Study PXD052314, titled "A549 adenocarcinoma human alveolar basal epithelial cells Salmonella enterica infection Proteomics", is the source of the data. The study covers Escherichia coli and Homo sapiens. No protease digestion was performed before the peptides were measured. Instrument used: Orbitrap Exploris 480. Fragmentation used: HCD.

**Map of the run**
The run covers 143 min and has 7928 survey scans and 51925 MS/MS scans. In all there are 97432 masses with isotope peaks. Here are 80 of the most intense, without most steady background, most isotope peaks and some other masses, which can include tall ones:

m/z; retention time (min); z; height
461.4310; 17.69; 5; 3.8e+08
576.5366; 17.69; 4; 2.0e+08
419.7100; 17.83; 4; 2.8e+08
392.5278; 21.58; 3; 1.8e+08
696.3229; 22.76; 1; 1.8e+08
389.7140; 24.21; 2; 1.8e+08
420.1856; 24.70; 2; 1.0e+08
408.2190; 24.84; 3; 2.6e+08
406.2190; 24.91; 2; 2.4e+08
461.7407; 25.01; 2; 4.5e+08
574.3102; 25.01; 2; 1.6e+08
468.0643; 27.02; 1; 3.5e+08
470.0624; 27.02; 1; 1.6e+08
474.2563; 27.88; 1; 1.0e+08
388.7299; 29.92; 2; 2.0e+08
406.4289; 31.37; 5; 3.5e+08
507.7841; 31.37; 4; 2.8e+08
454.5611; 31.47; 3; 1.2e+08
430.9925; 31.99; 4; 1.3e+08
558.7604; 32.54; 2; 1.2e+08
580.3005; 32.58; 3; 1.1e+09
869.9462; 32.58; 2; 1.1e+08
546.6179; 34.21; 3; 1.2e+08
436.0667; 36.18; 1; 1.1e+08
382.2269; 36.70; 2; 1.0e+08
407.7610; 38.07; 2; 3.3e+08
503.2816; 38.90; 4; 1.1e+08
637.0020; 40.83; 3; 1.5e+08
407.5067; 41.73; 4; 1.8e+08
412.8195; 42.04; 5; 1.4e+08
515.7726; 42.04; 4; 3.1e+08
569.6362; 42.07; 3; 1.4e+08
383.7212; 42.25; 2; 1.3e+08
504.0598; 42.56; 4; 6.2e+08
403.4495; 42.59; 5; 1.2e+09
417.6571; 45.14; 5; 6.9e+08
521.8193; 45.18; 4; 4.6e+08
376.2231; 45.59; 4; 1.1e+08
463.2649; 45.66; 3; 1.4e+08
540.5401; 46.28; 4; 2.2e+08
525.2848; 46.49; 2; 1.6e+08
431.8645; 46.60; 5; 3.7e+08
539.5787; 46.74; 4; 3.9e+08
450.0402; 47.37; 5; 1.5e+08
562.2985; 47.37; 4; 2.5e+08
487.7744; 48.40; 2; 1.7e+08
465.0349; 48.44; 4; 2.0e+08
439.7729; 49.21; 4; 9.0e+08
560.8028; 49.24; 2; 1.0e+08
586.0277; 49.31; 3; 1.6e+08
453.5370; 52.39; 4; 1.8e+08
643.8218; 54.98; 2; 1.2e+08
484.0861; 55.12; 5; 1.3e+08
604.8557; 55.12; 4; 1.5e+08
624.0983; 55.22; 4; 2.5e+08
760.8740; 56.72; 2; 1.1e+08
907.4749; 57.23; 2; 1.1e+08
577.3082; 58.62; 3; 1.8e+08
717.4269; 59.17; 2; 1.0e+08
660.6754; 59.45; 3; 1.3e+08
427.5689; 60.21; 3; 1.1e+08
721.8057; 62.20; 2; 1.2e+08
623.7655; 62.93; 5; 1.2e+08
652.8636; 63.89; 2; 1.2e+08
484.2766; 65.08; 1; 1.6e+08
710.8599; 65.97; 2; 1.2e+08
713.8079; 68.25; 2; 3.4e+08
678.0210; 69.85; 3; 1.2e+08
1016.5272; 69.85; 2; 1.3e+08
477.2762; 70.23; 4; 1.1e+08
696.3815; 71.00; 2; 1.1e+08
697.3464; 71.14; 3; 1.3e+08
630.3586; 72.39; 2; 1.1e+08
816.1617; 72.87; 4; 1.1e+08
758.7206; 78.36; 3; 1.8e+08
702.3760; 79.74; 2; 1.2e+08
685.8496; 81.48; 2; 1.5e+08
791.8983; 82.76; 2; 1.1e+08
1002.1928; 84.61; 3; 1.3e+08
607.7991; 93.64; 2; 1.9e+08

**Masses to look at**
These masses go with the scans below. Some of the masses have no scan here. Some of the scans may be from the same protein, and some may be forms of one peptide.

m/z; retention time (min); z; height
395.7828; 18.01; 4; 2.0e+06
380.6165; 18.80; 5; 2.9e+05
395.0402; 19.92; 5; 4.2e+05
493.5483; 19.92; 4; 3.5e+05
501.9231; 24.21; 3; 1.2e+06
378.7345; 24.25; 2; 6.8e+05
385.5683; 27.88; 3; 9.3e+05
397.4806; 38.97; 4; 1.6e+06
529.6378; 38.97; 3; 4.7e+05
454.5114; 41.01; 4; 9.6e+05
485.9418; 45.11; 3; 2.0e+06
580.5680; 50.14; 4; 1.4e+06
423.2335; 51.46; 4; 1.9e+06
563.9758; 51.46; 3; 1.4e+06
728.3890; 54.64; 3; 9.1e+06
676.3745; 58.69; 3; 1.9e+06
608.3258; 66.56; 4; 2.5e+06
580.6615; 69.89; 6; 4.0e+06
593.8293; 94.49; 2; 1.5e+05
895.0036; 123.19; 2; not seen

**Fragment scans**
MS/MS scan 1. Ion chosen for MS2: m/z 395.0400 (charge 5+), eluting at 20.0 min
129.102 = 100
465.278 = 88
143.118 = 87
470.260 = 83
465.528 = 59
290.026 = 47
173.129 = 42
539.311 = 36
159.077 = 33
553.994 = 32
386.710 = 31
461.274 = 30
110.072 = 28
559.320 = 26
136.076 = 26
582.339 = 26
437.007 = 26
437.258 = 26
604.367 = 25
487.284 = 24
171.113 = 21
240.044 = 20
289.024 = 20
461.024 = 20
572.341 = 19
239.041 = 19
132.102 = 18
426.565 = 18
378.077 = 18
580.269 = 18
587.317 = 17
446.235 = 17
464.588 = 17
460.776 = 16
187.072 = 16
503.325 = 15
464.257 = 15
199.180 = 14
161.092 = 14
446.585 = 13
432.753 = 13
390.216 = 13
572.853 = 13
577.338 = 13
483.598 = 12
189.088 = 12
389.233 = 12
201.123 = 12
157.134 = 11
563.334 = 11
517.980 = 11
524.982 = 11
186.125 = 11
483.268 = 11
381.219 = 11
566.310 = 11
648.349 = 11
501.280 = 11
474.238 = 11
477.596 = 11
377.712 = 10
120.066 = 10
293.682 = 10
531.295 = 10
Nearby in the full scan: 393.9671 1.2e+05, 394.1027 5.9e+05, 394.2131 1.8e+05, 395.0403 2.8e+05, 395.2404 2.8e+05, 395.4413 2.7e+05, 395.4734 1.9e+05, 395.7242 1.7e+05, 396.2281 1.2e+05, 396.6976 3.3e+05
Likeliest peptide: ILTRTDKTLNKKLGQNK, 90%
Source protein: Torsin-1A-interacting protein 2, isoform IFRG15 (TOR1AIP2, Q9H496)
Annotated peaks: 129.10 is y1-H2O; 199.18 is a2; 446.24 is y4; 465.28 is b8^2+; 559.32 is y5; 572.34 is y10^2+; 582.34 is y15^3+

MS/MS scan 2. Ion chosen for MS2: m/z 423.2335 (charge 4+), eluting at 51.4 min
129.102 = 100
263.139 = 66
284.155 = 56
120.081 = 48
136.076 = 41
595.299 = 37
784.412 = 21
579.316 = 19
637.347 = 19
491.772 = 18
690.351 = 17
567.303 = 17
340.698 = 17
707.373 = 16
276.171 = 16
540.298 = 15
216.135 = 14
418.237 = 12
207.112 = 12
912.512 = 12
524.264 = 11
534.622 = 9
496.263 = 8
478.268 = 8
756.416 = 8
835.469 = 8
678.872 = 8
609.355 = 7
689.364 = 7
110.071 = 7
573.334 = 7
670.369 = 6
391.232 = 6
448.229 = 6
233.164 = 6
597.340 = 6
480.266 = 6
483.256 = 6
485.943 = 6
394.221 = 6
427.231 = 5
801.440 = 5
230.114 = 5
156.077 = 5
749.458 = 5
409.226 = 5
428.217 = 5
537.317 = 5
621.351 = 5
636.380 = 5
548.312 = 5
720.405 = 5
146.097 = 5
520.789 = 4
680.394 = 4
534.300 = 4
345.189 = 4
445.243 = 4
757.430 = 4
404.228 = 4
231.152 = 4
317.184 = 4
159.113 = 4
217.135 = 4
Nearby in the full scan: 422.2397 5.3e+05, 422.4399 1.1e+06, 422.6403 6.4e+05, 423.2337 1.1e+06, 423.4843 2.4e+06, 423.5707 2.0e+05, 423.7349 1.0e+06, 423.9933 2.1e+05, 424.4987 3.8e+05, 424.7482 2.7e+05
Likeliest peptide: AYRGFIFKQTSKPF, 99%
Source protein: ERI1 exoribonuclease 3 (ERI3, O43414)
Annotated peaks: 120.08 is Imm-F; 136.08 is Imm-Y; 207.11 is a2; 216.14 is int SK; 217.14 is int SK isotope; 230.11 is int QT; 263.14 is y2; 276.17 is int FK; 317.18 is int TSK; 345.19 is y6-H2O^2+; 391.23 is y3; 404.23 is int FKQ; 418.24 is y7^2+; 445.24 is int KQTS; 448.23 is b4; 478.27 is y4; 483.26 is y8-NH3^2+; 485.94 is y12^3+; 491.77 is y8^2+; 524.26 is int YRGF; 540.30 is y13^3+; 548.31 is y9^2+; 567.30 is a5; 579.32 is y5; 595.30 is b5; 689.36 is y6-H2O; 690.35 is y6-NH3; 707.37 is y6; 835.47 is y7

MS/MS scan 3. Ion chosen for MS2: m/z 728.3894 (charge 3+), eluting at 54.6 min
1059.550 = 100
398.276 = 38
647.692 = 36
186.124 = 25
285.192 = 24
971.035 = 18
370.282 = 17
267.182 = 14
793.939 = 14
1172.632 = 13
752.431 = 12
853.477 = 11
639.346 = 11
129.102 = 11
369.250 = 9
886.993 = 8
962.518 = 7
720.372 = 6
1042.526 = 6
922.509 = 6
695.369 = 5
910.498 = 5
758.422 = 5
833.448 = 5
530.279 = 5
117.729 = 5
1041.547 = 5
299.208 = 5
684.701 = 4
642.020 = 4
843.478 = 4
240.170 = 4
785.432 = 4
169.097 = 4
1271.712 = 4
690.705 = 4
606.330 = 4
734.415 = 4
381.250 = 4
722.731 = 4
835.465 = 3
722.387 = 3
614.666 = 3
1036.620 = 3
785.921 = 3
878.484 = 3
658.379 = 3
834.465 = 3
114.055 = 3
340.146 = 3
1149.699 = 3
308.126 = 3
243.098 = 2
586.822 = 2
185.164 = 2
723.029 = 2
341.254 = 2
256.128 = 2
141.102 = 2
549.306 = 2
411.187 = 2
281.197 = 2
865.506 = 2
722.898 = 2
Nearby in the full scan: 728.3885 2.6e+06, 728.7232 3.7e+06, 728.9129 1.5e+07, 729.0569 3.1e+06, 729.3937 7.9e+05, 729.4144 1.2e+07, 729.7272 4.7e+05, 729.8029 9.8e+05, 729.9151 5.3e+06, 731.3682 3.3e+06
Likeliest peptide: (+42.01)-AEPASVAAESLAGSRARAARTV, 90%
Source protein: Exosome complex component RRP40 (EXOSC3, Q9NQT5)
Annotated peaks: 114.06 is b1; 243.10 is b2; 340.15 is b3; 411.19 is b4; 647.69 is y20^3+; 658.38 is y13^2+; 690.71 is y21^3+; 722.39 is p-H2O^3+; 722.90 is y14^2+; 758.42 is y15^2+; 785.43 is y16-NH3^2+; 793.94 is y16^2+; 834.47 is y17-H2O^2+; 843.48 is y17^2+; 878.48 is y18-NH3^2+; 886.99 is y18^2+; 922.51 is y19^2+; 962.52 is y20-NH3^2+; 971.04 is y20^2+
Likely interfering peptide: GKVIPELNGKLTGM [z=2] - 186.12 is b2; 285.19 is b3; 308.13 is y3; 398.28 is b4; 549.31 is y5; 606.33 is y6; 720.37 is y7; 1036.62 is b10; 1059.55 is y10; 1149.70 is b11; 1172.63 is y11; 1271.71 is y12

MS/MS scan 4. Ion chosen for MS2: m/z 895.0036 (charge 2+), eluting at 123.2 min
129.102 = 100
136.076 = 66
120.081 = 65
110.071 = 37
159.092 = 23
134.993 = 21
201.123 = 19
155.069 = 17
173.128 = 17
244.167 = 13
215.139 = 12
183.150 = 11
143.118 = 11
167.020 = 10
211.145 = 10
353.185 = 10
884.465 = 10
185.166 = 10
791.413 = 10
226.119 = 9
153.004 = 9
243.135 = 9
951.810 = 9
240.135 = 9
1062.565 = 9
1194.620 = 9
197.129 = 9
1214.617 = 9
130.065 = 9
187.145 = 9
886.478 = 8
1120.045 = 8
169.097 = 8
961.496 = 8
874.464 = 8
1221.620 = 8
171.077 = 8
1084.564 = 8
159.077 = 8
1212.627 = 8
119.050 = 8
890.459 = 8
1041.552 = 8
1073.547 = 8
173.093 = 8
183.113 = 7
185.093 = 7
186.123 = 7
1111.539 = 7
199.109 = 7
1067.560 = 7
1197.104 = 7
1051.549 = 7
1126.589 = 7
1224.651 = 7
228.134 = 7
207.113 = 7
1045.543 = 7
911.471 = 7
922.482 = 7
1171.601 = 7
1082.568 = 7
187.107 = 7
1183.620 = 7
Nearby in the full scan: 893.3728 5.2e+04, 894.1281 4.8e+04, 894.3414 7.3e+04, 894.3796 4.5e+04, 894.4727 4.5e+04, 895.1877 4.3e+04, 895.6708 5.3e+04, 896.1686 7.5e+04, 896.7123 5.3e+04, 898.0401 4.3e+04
Likeliest peptide: unidentified

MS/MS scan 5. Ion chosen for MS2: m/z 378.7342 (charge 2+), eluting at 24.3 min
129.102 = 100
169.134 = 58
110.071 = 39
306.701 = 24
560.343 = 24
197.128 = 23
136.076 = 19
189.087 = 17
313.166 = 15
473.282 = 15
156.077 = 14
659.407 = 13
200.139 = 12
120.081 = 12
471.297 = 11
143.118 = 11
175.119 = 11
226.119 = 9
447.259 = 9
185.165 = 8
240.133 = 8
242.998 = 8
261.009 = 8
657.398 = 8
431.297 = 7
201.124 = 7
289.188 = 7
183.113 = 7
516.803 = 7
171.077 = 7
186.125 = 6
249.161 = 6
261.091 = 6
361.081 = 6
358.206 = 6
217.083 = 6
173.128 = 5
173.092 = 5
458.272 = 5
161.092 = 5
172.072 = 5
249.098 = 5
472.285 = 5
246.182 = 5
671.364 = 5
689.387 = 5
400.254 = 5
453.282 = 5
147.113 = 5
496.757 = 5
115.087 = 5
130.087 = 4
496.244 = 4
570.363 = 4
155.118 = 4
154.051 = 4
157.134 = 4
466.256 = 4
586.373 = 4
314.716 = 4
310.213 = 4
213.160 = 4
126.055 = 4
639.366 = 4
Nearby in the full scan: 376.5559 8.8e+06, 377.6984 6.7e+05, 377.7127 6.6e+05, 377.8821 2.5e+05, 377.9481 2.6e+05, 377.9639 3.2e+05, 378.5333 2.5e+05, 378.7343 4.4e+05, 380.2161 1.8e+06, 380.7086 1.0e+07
Likeliest peptide: PVLTQAK, 70%
Annotated peaks: 129.10 is y1-H2O; 130.09 is y1-NH3; 147.11 is y1; 169.13 is a2; 197.13 is b2; 200.14 is y2-H2O; 201.12 is y2-NH3; 310.21 is b3; 447.26 is y4; 560.34 is y5; 659.41 is y6

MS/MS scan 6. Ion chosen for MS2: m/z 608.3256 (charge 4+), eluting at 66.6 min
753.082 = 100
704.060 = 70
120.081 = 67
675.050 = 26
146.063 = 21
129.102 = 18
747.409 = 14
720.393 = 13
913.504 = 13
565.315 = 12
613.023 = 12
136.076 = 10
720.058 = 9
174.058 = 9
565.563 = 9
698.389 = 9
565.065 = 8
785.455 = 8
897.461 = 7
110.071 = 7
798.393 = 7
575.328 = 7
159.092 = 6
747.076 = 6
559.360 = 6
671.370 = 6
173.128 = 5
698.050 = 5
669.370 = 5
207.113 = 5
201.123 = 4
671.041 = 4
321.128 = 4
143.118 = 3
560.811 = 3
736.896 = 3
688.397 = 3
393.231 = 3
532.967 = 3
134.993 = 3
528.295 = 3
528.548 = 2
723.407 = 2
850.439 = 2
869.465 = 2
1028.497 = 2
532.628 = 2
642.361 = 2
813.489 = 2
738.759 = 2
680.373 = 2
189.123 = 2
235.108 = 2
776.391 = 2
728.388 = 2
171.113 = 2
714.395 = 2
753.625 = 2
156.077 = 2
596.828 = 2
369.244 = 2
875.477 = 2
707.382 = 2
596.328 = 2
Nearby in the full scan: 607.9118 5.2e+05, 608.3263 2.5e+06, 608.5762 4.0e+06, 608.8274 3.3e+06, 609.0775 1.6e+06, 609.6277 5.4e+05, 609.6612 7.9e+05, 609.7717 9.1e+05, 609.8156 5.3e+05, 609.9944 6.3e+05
Likeliest peptide: (+42.01)-MFSWLKRGGARGQQPEAIRTV, 99%
Source protein: EH domain-containing protein 2 (EHD2, Q9NZN4)
Annotated peaks: 120.08 is Imm-F; 146.06 is a1; 159.09 is Imm-W; 174.06 is b1; 201.12 is y2-H2O; 207.11 is int FS-CO; 235.11 is int FS; 321.13 is b2; 393.23 is y7^2+; 528.30 is y19^4+; 528.55 is y19^4+ isotope; 532.63 is y15^3+; 532.97 is y15^3+ isotope; 559.36 is y5; 565.07 is y20^4+; 565.32 is y20^4+ isotope; 565.56 is y20^4+ 2nd isotope; 575.33 is y16^3+; 613.02 is y17^3+; 671.37 is y6-NH3; 675.05 is y18^3+; 688.40 is y6; 704.06 is y19^3+; 720.39 is y14^2+; 753.08 is y20^3+; 785.46 is y7; 913.50 is y8

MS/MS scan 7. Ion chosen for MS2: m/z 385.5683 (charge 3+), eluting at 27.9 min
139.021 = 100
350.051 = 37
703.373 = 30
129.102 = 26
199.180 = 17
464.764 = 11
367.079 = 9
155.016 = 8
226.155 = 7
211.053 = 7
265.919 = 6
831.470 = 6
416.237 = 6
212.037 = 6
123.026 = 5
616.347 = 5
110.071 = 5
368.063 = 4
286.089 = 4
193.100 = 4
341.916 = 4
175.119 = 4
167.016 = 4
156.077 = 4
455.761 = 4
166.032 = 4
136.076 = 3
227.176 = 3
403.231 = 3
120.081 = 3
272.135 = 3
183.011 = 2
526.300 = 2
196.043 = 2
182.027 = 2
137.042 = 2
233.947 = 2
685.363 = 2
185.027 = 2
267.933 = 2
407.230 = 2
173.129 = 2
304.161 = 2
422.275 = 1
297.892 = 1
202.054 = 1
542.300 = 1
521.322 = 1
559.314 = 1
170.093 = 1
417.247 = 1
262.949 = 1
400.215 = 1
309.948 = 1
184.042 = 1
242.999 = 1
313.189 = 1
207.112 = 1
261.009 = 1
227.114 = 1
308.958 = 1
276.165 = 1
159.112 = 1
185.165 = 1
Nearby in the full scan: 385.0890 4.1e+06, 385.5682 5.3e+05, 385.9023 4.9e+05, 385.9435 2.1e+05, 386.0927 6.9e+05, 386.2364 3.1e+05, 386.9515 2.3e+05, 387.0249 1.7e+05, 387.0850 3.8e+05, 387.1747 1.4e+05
Likeliest peptide: LLPKSGGVVER, 99%
Source protein: Polyribonucleotide 5'-hydroxyl-kinase Clp1 (CLP1, Q92989)
Annotated peaks: 175.12 is y1; 199.18 is a2; 227.18 is b2; 304.16 is y2; 313.19 is int PKS; 403.23 is y3; 407.23 is y8-H2O^2+; 416.24 is y8^2+; 455.76 is y9-H2O^2+; 464.76 is y9^2+; 526.30 is int PKSGGV; 542.30 is y5-NH3; 559.31 is y5; 616.35 is y6; 685.36 is y7-H2O; 703.37 is y7; 831.47 is y8

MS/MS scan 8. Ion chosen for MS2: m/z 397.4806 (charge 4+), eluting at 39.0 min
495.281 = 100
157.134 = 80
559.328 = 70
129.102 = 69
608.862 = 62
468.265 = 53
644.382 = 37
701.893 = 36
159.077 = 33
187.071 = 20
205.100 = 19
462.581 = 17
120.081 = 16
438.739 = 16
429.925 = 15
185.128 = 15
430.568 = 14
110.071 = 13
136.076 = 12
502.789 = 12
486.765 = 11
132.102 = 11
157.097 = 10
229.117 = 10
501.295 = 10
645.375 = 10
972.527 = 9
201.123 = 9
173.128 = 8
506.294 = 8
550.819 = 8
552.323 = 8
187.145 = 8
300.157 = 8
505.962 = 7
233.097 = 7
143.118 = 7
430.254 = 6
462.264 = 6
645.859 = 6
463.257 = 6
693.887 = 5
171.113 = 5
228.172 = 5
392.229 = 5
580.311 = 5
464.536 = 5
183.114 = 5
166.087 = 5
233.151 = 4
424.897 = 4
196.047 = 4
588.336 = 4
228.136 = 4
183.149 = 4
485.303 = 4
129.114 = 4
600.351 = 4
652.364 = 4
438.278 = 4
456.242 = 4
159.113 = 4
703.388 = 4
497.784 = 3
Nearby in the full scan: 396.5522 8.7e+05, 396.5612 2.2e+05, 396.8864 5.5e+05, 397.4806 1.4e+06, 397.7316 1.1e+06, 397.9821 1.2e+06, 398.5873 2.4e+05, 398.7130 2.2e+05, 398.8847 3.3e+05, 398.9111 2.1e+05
Likeliest peptide: AIDAVKPGVRYREL, 99%
Source protein: Methionine aminopeptidase 1 (METAP1, P53582)
Annotated peaks: 129.10 is int GV-CO; 129.11 is Imm-R; 132.10 is y1; 136.08 is Imm-Y; 143.12 is int AV-CO; 157.10 is int GV; 157.13 is a2; 159.08 is int DA-CO; 171.11 is int AV; 185.13 is b2; 187.07 is int DA; 201.12 is int ID-CO; 228.17 is int VK; 229.12 is int ID; 300.16 is b3; 429.93 is y11^3+; 468.27 is y12^3+; 486.77 is y8-NH3^2+; 495.28 is y8^2+; 505.96 is y13^3+; 506.29 is y13^3+ isotope; 550.82 is y9-NH3^2+; 559.33 is y9^2+; 580.31 is y4; 600.35 is y10-NH3^2+; 608.86 is y10^2+; 644.38 is y11^2+; 701.89 is y12^2+; 972.53 is y8-NH3

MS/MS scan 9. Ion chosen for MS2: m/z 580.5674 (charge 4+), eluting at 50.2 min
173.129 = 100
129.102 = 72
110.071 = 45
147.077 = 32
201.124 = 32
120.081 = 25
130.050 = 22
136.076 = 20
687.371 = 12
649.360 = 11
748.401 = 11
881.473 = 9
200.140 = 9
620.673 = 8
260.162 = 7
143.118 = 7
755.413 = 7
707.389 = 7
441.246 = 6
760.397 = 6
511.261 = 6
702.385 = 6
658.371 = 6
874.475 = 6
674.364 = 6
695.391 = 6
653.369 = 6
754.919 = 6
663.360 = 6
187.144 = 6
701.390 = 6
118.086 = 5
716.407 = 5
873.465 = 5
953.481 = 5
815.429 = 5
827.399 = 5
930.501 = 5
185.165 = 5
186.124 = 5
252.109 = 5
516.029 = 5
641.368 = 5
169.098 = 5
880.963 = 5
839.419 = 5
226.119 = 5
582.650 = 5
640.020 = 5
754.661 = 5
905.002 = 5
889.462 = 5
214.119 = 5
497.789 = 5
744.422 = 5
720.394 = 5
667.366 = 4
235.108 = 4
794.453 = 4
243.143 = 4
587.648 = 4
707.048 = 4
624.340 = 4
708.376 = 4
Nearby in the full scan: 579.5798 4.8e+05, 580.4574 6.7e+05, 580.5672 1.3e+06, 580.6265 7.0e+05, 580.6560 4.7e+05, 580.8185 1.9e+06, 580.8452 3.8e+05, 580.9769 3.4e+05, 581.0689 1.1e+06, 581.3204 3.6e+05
Likeliest peptide: SLVNKTTHLIAKEEMIHNLQ, 99%
Source protein: 26S proteasome non-ATPase regulatory subunit 12 (PSMD12, O00232)
Annotated peaks: 110.07 is Imm-H; 130.05 is y1-NH3; 147.08 is y1; 173.13 is a2; 186.12 is int VN-CO; 200.14 is int AK; 201.12 is b2; 214.12 is int VN; 243.14 is int NK; 252.11 is int HN; 260.16 is y2; 441.25 is b8^2+; 497.79 is b9^2+; 511.26 is y4; 624.34 is y5; 649.36 is b17^3+; 663.36 is y11^2+; 687.37 is b18^3+; 707.05 is y18^3+; 744.42 is b7; 880.96 is y15-NH3^2+; 881.47 is b8; 889.46 is y15^2+; 905.00 is b16^2+

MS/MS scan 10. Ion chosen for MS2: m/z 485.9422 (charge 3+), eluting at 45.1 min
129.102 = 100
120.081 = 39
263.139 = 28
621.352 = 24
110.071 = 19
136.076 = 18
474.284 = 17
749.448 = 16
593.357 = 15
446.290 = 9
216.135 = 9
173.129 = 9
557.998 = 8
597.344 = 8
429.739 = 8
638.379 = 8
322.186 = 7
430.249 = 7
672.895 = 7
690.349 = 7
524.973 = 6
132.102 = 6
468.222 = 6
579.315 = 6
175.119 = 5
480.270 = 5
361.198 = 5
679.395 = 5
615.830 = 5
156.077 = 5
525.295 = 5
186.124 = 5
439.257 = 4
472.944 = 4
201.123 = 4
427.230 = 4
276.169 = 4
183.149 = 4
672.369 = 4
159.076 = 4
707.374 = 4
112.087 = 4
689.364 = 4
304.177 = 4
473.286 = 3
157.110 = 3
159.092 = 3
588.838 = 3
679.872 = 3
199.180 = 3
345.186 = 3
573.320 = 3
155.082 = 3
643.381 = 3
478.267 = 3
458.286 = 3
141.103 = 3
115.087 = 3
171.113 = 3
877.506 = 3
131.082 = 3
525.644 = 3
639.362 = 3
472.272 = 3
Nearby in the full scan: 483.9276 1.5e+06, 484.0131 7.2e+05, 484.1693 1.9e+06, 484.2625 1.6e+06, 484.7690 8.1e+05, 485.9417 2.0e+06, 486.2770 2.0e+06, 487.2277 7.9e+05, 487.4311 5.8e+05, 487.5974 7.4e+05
Against scan 2, this peptide measures about 234.10 Da lighter. Shared peaks include that scan's y2, y4, y5 and y6. Moved by the same mass: that scan's b5 to 361.20 (b3 here).
Likeliest peptide: RGFIFKQTSKPF, 99%
Source protein: ERI1 exoribonuclease 3 (ERI3, O43414)
Annotated peaks: 112.09 is Imm-R-NH3; 120.08 is Imm-F; 263.14 is y2; 345.19 is y6-H2O^2+; 361.20 is b3; 430.25 is b7-H2O^2+; 439.26 is b7^2+; 446.29 is a4; 474.28 is b4; 478.27 is y4; 480.27 is p-NH3^3+; 579.32 is y5; 593.36 is a5; 597.34 is b10^2+; 621.35 is b5; 689.36 is y6-H2O; 690.35 is y6-NH3; 707.37 is y6; 749.45 is b6; 877.51 is b7

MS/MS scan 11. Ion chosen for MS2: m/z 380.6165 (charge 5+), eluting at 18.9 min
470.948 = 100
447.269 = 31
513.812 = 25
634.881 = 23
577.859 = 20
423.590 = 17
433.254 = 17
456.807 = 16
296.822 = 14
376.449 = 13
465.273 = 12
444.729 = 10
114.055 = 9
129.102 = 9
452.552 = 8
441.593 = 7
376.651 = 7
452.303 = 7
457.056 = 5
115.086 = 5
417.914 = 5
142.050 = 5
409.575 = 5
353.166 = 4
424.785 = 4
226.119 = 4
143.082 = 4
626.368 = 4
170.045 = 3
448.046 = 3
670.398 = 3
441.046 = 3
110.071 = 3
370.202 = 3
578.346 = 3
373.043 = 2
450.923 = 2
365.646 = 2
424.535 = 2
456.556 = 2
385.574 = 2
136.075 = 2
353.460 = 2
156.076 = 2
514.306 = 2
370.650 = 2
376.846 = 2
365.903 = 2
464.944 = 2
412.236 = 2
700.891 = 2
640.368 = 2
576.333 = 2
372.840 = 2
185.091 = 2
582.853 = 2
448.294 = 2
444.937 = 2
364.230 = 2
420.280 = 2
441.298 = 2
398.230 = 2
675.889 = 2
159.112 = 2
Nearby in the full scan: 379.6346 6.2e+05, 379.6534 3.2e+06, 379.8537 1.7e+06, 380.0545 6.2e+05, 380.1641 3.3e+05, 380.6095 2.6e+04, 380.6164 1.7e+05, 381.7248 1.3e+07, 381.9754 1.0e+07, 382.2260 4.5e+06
Likeliest peptide: no reliable match

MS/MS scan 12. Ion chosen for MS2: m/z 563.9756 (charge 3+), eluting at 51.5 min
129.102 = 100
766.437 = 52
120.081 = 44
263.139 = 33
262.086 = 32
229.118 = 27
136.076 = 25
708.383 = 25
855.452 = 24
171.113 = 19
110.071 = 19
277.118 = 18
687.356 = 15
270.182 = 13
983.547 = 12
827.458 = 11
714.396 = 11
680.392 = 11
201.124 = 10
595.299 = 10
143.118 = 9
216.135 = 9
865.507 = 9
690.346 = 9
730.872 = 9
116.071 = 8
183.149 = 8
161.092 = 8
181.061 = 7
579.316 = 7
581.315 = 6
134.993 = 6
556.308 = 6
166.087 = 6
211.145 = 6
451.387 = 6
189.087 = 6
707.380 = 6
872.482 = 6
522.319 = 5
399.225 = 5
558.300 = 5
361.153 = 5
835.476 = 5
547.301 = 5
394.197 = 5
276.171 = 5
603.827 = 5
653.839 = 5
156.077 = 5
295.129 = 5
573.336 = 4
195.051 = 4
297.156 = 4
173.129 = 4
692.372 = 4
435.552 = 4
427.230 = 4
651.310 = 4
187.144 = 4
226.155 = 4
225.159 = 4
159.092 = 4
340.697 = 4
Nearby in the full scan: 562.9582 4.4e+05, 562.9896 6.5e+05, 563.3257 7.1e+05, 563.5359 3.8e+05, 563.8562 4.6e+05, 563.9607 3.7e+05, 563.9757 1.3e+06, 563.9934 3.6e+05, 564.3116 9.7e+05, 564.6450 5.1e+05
The same neutral mass as scan 2, at another charge and at about the same time. Shared peaks include that scan's b5, y2, y5, y6 and y7.
Likeliest peptide: AYRGFIFKQTSKPF, 99%
Source protein: ERI1 exoribonuclease 3 (ERI3, O43414)
Annotated peaks: 120.08 is Imm-F; 136.08 is Imm-Y; 166.09 is y1; 263.14 is y2; 547.30 is b9-H2O^2+; 556.31 is b9^2+; 558.30 is p-NH3^3+; 579.32 is y5; 595.30 is b5; 680.39 is a6; 690.35 is y6-NH3; 707.38 is y6; 708.38 is b6; 714.40 is b12^2+; 827.46 is a7; 835.48 is y7; 855.45 is b7; 983.55 is b8

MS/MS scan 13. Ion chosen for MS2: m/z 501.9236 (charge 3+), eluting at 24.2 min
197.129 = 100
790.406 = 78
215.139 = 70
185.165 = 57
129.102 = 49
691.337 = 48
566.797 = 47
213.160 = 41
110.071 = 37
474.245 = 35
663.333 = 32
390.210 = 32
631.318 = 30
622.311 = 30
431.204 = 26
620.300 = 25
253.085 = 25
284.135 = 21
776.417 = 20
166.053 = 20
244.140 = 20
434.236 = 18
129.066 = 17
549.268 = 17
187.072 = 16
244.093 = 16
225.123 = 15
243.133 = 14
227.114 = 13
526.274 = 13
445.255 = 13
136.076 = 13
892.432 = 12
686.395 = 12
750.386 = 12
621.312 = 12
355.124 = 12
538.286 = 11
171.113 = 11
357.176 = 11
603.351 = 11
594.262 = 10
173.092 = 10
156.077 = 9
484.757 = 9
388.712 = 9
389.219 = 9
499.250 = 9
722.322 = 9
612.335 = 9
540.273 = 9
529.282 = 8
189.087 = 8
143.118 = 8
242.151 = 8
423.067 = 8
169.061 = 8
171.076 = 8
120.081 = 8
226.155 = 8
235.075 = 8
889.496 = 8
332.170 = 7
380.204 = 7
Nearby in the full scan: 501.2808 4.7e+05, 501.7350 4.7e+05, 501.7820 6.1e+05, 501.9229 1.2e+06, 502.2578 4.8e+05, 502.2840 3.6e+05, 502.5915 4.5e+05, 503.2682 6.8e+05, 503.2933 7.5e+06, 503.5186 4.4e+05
Likeliest peptide: EIEGGEIIHNKHAG, 99%
Source protein: ARL14 effector protein (ARL14EP, Q8N8R7)
Annotated peaks: 110.07 is Imm-H; 129.07 is y2-H2O; 215.14 is a2; 225.12 is b2-H2O; 243.13 is b2; 244.09 is int EGG; 284.14 is y3; 332.17 is y6^2+; 357.18 is int IEGG; 380.20 is int HNK; 388.71 is y7^2+; 445.26 is y8^2+; 526.27 is y5; 529.28 is y10-H2O^2+; 538.29 is y10^2+; 566.80 is y11^2+; 622.31 is y12-H2O^2+; 631.32 is y12^2+; 663.33 is y6; 776.42 is y7; 889.50 is y8

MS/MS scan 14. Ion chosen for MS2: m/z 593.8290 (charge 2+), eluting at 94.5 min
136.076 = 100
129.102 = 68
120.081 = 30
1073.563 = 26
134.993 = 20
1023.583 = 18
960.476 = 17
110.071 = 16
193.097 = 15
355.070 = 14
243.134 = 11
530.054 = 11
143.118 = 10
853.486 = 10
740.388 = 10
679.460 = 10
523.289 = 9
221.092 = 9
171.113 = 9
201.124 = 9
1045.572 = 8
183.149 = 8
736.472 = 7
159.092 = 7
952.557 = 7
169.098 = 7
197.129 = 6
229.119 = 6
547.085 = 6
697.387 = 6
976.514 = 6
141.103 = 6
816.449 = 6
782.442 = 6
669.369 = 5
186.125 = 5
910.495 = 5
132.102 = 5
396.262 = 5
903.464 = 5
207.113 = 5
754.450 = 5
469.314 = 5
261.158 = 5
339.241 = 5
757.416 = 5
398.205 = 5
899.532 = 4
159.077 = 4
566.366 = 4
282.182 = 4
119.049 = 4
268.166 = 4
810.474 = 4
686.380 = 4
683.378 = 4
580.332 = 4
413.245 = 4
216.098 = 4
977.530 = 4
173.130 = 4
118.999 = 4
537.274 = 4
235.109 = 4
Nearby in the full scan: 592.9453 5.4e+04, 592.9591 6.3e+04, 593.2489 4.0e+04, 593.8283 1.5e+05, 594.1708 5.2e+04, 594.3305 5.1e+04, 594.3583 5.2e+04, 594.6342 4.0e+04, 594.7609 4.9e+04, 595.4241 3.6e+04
Likeliest peptide: LYGLAGFGYII, 75%
Source protein: Transport protein (yjiJ, A0A9Q7EEA6, Escherichia coli), if the peptide is right
Annotated peaks: 120.08 is Imm-F; 132.10 is y1; 136.08 is Imm-Y; 669.37 is y6; 740.39 is y7; 853.49 is y8; 910.50 is y9; 1073.56 is y10

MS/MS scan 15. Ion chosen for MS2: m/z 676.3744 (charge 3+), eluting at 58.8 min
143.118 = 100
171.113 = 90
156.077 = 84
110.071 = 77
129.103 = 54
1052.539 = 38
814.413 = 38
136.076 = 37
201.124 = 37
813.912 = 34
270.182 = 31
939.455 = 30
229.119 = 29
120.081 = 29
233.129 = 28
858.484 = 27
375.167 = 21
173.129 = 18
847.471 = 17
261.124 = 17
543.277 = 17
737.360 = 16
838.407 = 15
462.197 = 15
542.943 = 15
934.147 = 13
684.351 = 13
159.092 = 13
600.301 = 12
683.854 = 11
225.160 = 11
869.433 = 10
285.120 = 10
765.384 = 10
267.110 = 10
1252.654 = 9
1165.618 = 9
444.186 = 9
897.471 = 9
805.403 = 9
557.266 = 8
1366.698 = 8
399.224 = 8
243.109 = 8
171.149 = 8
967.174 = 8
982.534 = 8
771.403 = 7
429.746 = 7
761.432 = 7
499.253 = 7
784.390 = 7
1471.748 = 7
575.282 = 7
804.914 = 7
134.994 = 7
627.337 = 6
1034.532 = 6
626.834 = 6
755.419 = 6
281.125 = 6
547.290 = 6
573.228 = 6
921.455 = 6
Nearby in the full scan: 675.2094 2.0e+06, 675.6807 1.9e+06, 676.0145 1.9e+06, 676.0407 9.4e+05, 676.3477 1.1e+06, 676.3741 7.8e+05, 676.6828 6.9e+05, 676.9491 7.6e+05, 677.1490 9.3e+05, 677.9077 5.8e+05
Likeliest peptide: no confident match

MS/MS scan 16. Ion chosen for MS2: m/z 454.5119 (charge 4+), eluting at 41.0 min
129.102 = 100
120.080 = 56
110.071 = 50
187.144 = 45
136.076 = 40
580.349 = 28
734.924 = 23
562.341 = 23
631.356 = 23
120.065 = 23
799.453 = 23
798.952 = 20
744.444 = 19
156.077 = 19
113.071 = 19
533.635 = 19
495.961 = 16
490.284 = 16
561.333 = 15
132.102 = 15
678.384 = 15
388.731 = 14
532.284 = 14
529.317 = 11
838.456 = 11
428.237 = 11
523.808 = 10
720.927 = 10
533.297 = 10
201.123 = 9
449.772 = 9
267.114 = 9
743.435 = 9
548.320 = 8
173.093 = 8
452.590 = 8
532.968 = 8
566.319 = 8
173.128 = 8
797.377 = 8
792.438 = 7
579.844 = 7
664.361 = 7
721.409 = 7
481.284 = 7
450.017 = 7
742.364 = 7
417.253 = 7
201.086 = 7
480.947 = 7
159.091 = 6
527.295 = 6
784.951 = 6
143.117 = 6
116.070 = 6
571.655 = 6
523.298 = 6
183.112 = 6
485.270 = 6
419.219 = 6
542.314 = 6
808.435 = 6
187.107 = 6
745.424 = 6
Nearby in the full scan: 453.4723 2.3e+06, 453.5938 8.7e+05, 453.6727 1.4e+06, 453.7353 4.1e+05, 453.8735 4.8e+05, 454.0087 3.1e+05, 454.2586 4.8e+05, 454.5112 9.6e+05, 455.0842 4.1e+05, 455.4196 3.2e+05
Likeliest peptide: RIHSTKDTRIFLQVT, 80%
Source protein: Tubulin-specific chaperone C (TBCC, Q15814), if the peptide is right
Annotated peaks: 110.07 is Imm-H; 120.07 is y1; 120.08 is Imm-F; 201.12 is y2-H2O; 450.02 is p-H2O^4+; 452.59 is b11^3+; 490.28 is b12^3+; 532.97 is b13^3+; 533.30 is b13^3+ isotope; 678.38 is b11^2+; 734.92 is b12^2+; 798.95 is b13^2+; 799.45 is b13^2+ isotope; 838.46 is b7

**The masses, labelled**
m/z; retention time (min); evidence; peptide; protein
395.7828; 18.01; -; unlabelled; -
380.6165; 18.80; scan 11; unlabelled; -
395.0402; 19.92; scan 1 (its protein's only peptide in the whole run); ILTRTDKTLNKKLGQNK; TOR1AIP2 (rests on one peptide)
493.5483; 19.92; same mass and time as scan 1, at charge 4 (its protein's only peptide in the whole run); ILTRTDKTLNKKLGQNK; TOR1AIP2 (rests on one peptide)
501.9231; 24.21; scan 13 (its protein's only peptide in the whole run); EIEGGEIIHNKHAG; ARL14EP (rests on one peptide)
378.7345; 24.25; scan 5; PVLTQAK (uncertain); -
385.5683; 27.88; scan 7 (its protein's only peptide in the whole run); LLPKSGGVVER; CLP1 (rests on one peptide)
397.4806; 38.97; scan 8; AIDAVKPGVRYREL; METAP1
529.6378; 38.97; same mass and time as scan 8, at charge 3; AIDAVKPGVRYREL; METAP1
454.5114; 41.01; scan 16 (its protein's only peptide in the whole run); RIHSTKDTRIFLQVT (uncertain); TBCC, if the peptide is right (rests on one peptide)
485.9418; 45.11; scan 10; RGFIFKQTSKPF; ERI3
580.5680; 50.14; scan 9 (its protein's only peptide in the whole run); SLVNKTTHLIAKEEMIHNLQ; PSMD12 (rests on one peptide)
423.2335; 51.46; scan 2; AYRGFIFKQTSKPF; ERI3
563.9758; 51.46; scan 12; AYRGFIFKQTSKPF; ERI3
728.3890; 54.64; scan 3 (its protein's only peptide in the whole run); (+42.01)-AEPASVAAESLAGSRARAARTV; EXOSC3 (rests on one peptide)
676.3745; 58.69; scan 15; unlabelled; -
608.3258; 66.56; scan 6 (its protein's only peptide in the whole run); (+42.01)-MFSWLKRGGARGQQPEAIRTV; EHD2 (rests on one peptide)
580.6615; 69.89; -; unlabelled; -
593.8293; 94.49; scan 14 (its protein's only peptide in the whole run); LYGLAGFGYII (uncertain); yjiJ, if the peptide is right (rests on one peptide)
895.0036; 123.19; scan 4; unlabelled; -

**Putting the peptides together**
- Scans 2, 10 and 12: 2 peptides of ERI1 exoribonuclease 3 (ERI3, O43414). These scans cover residues 324-337 of its 337 residues.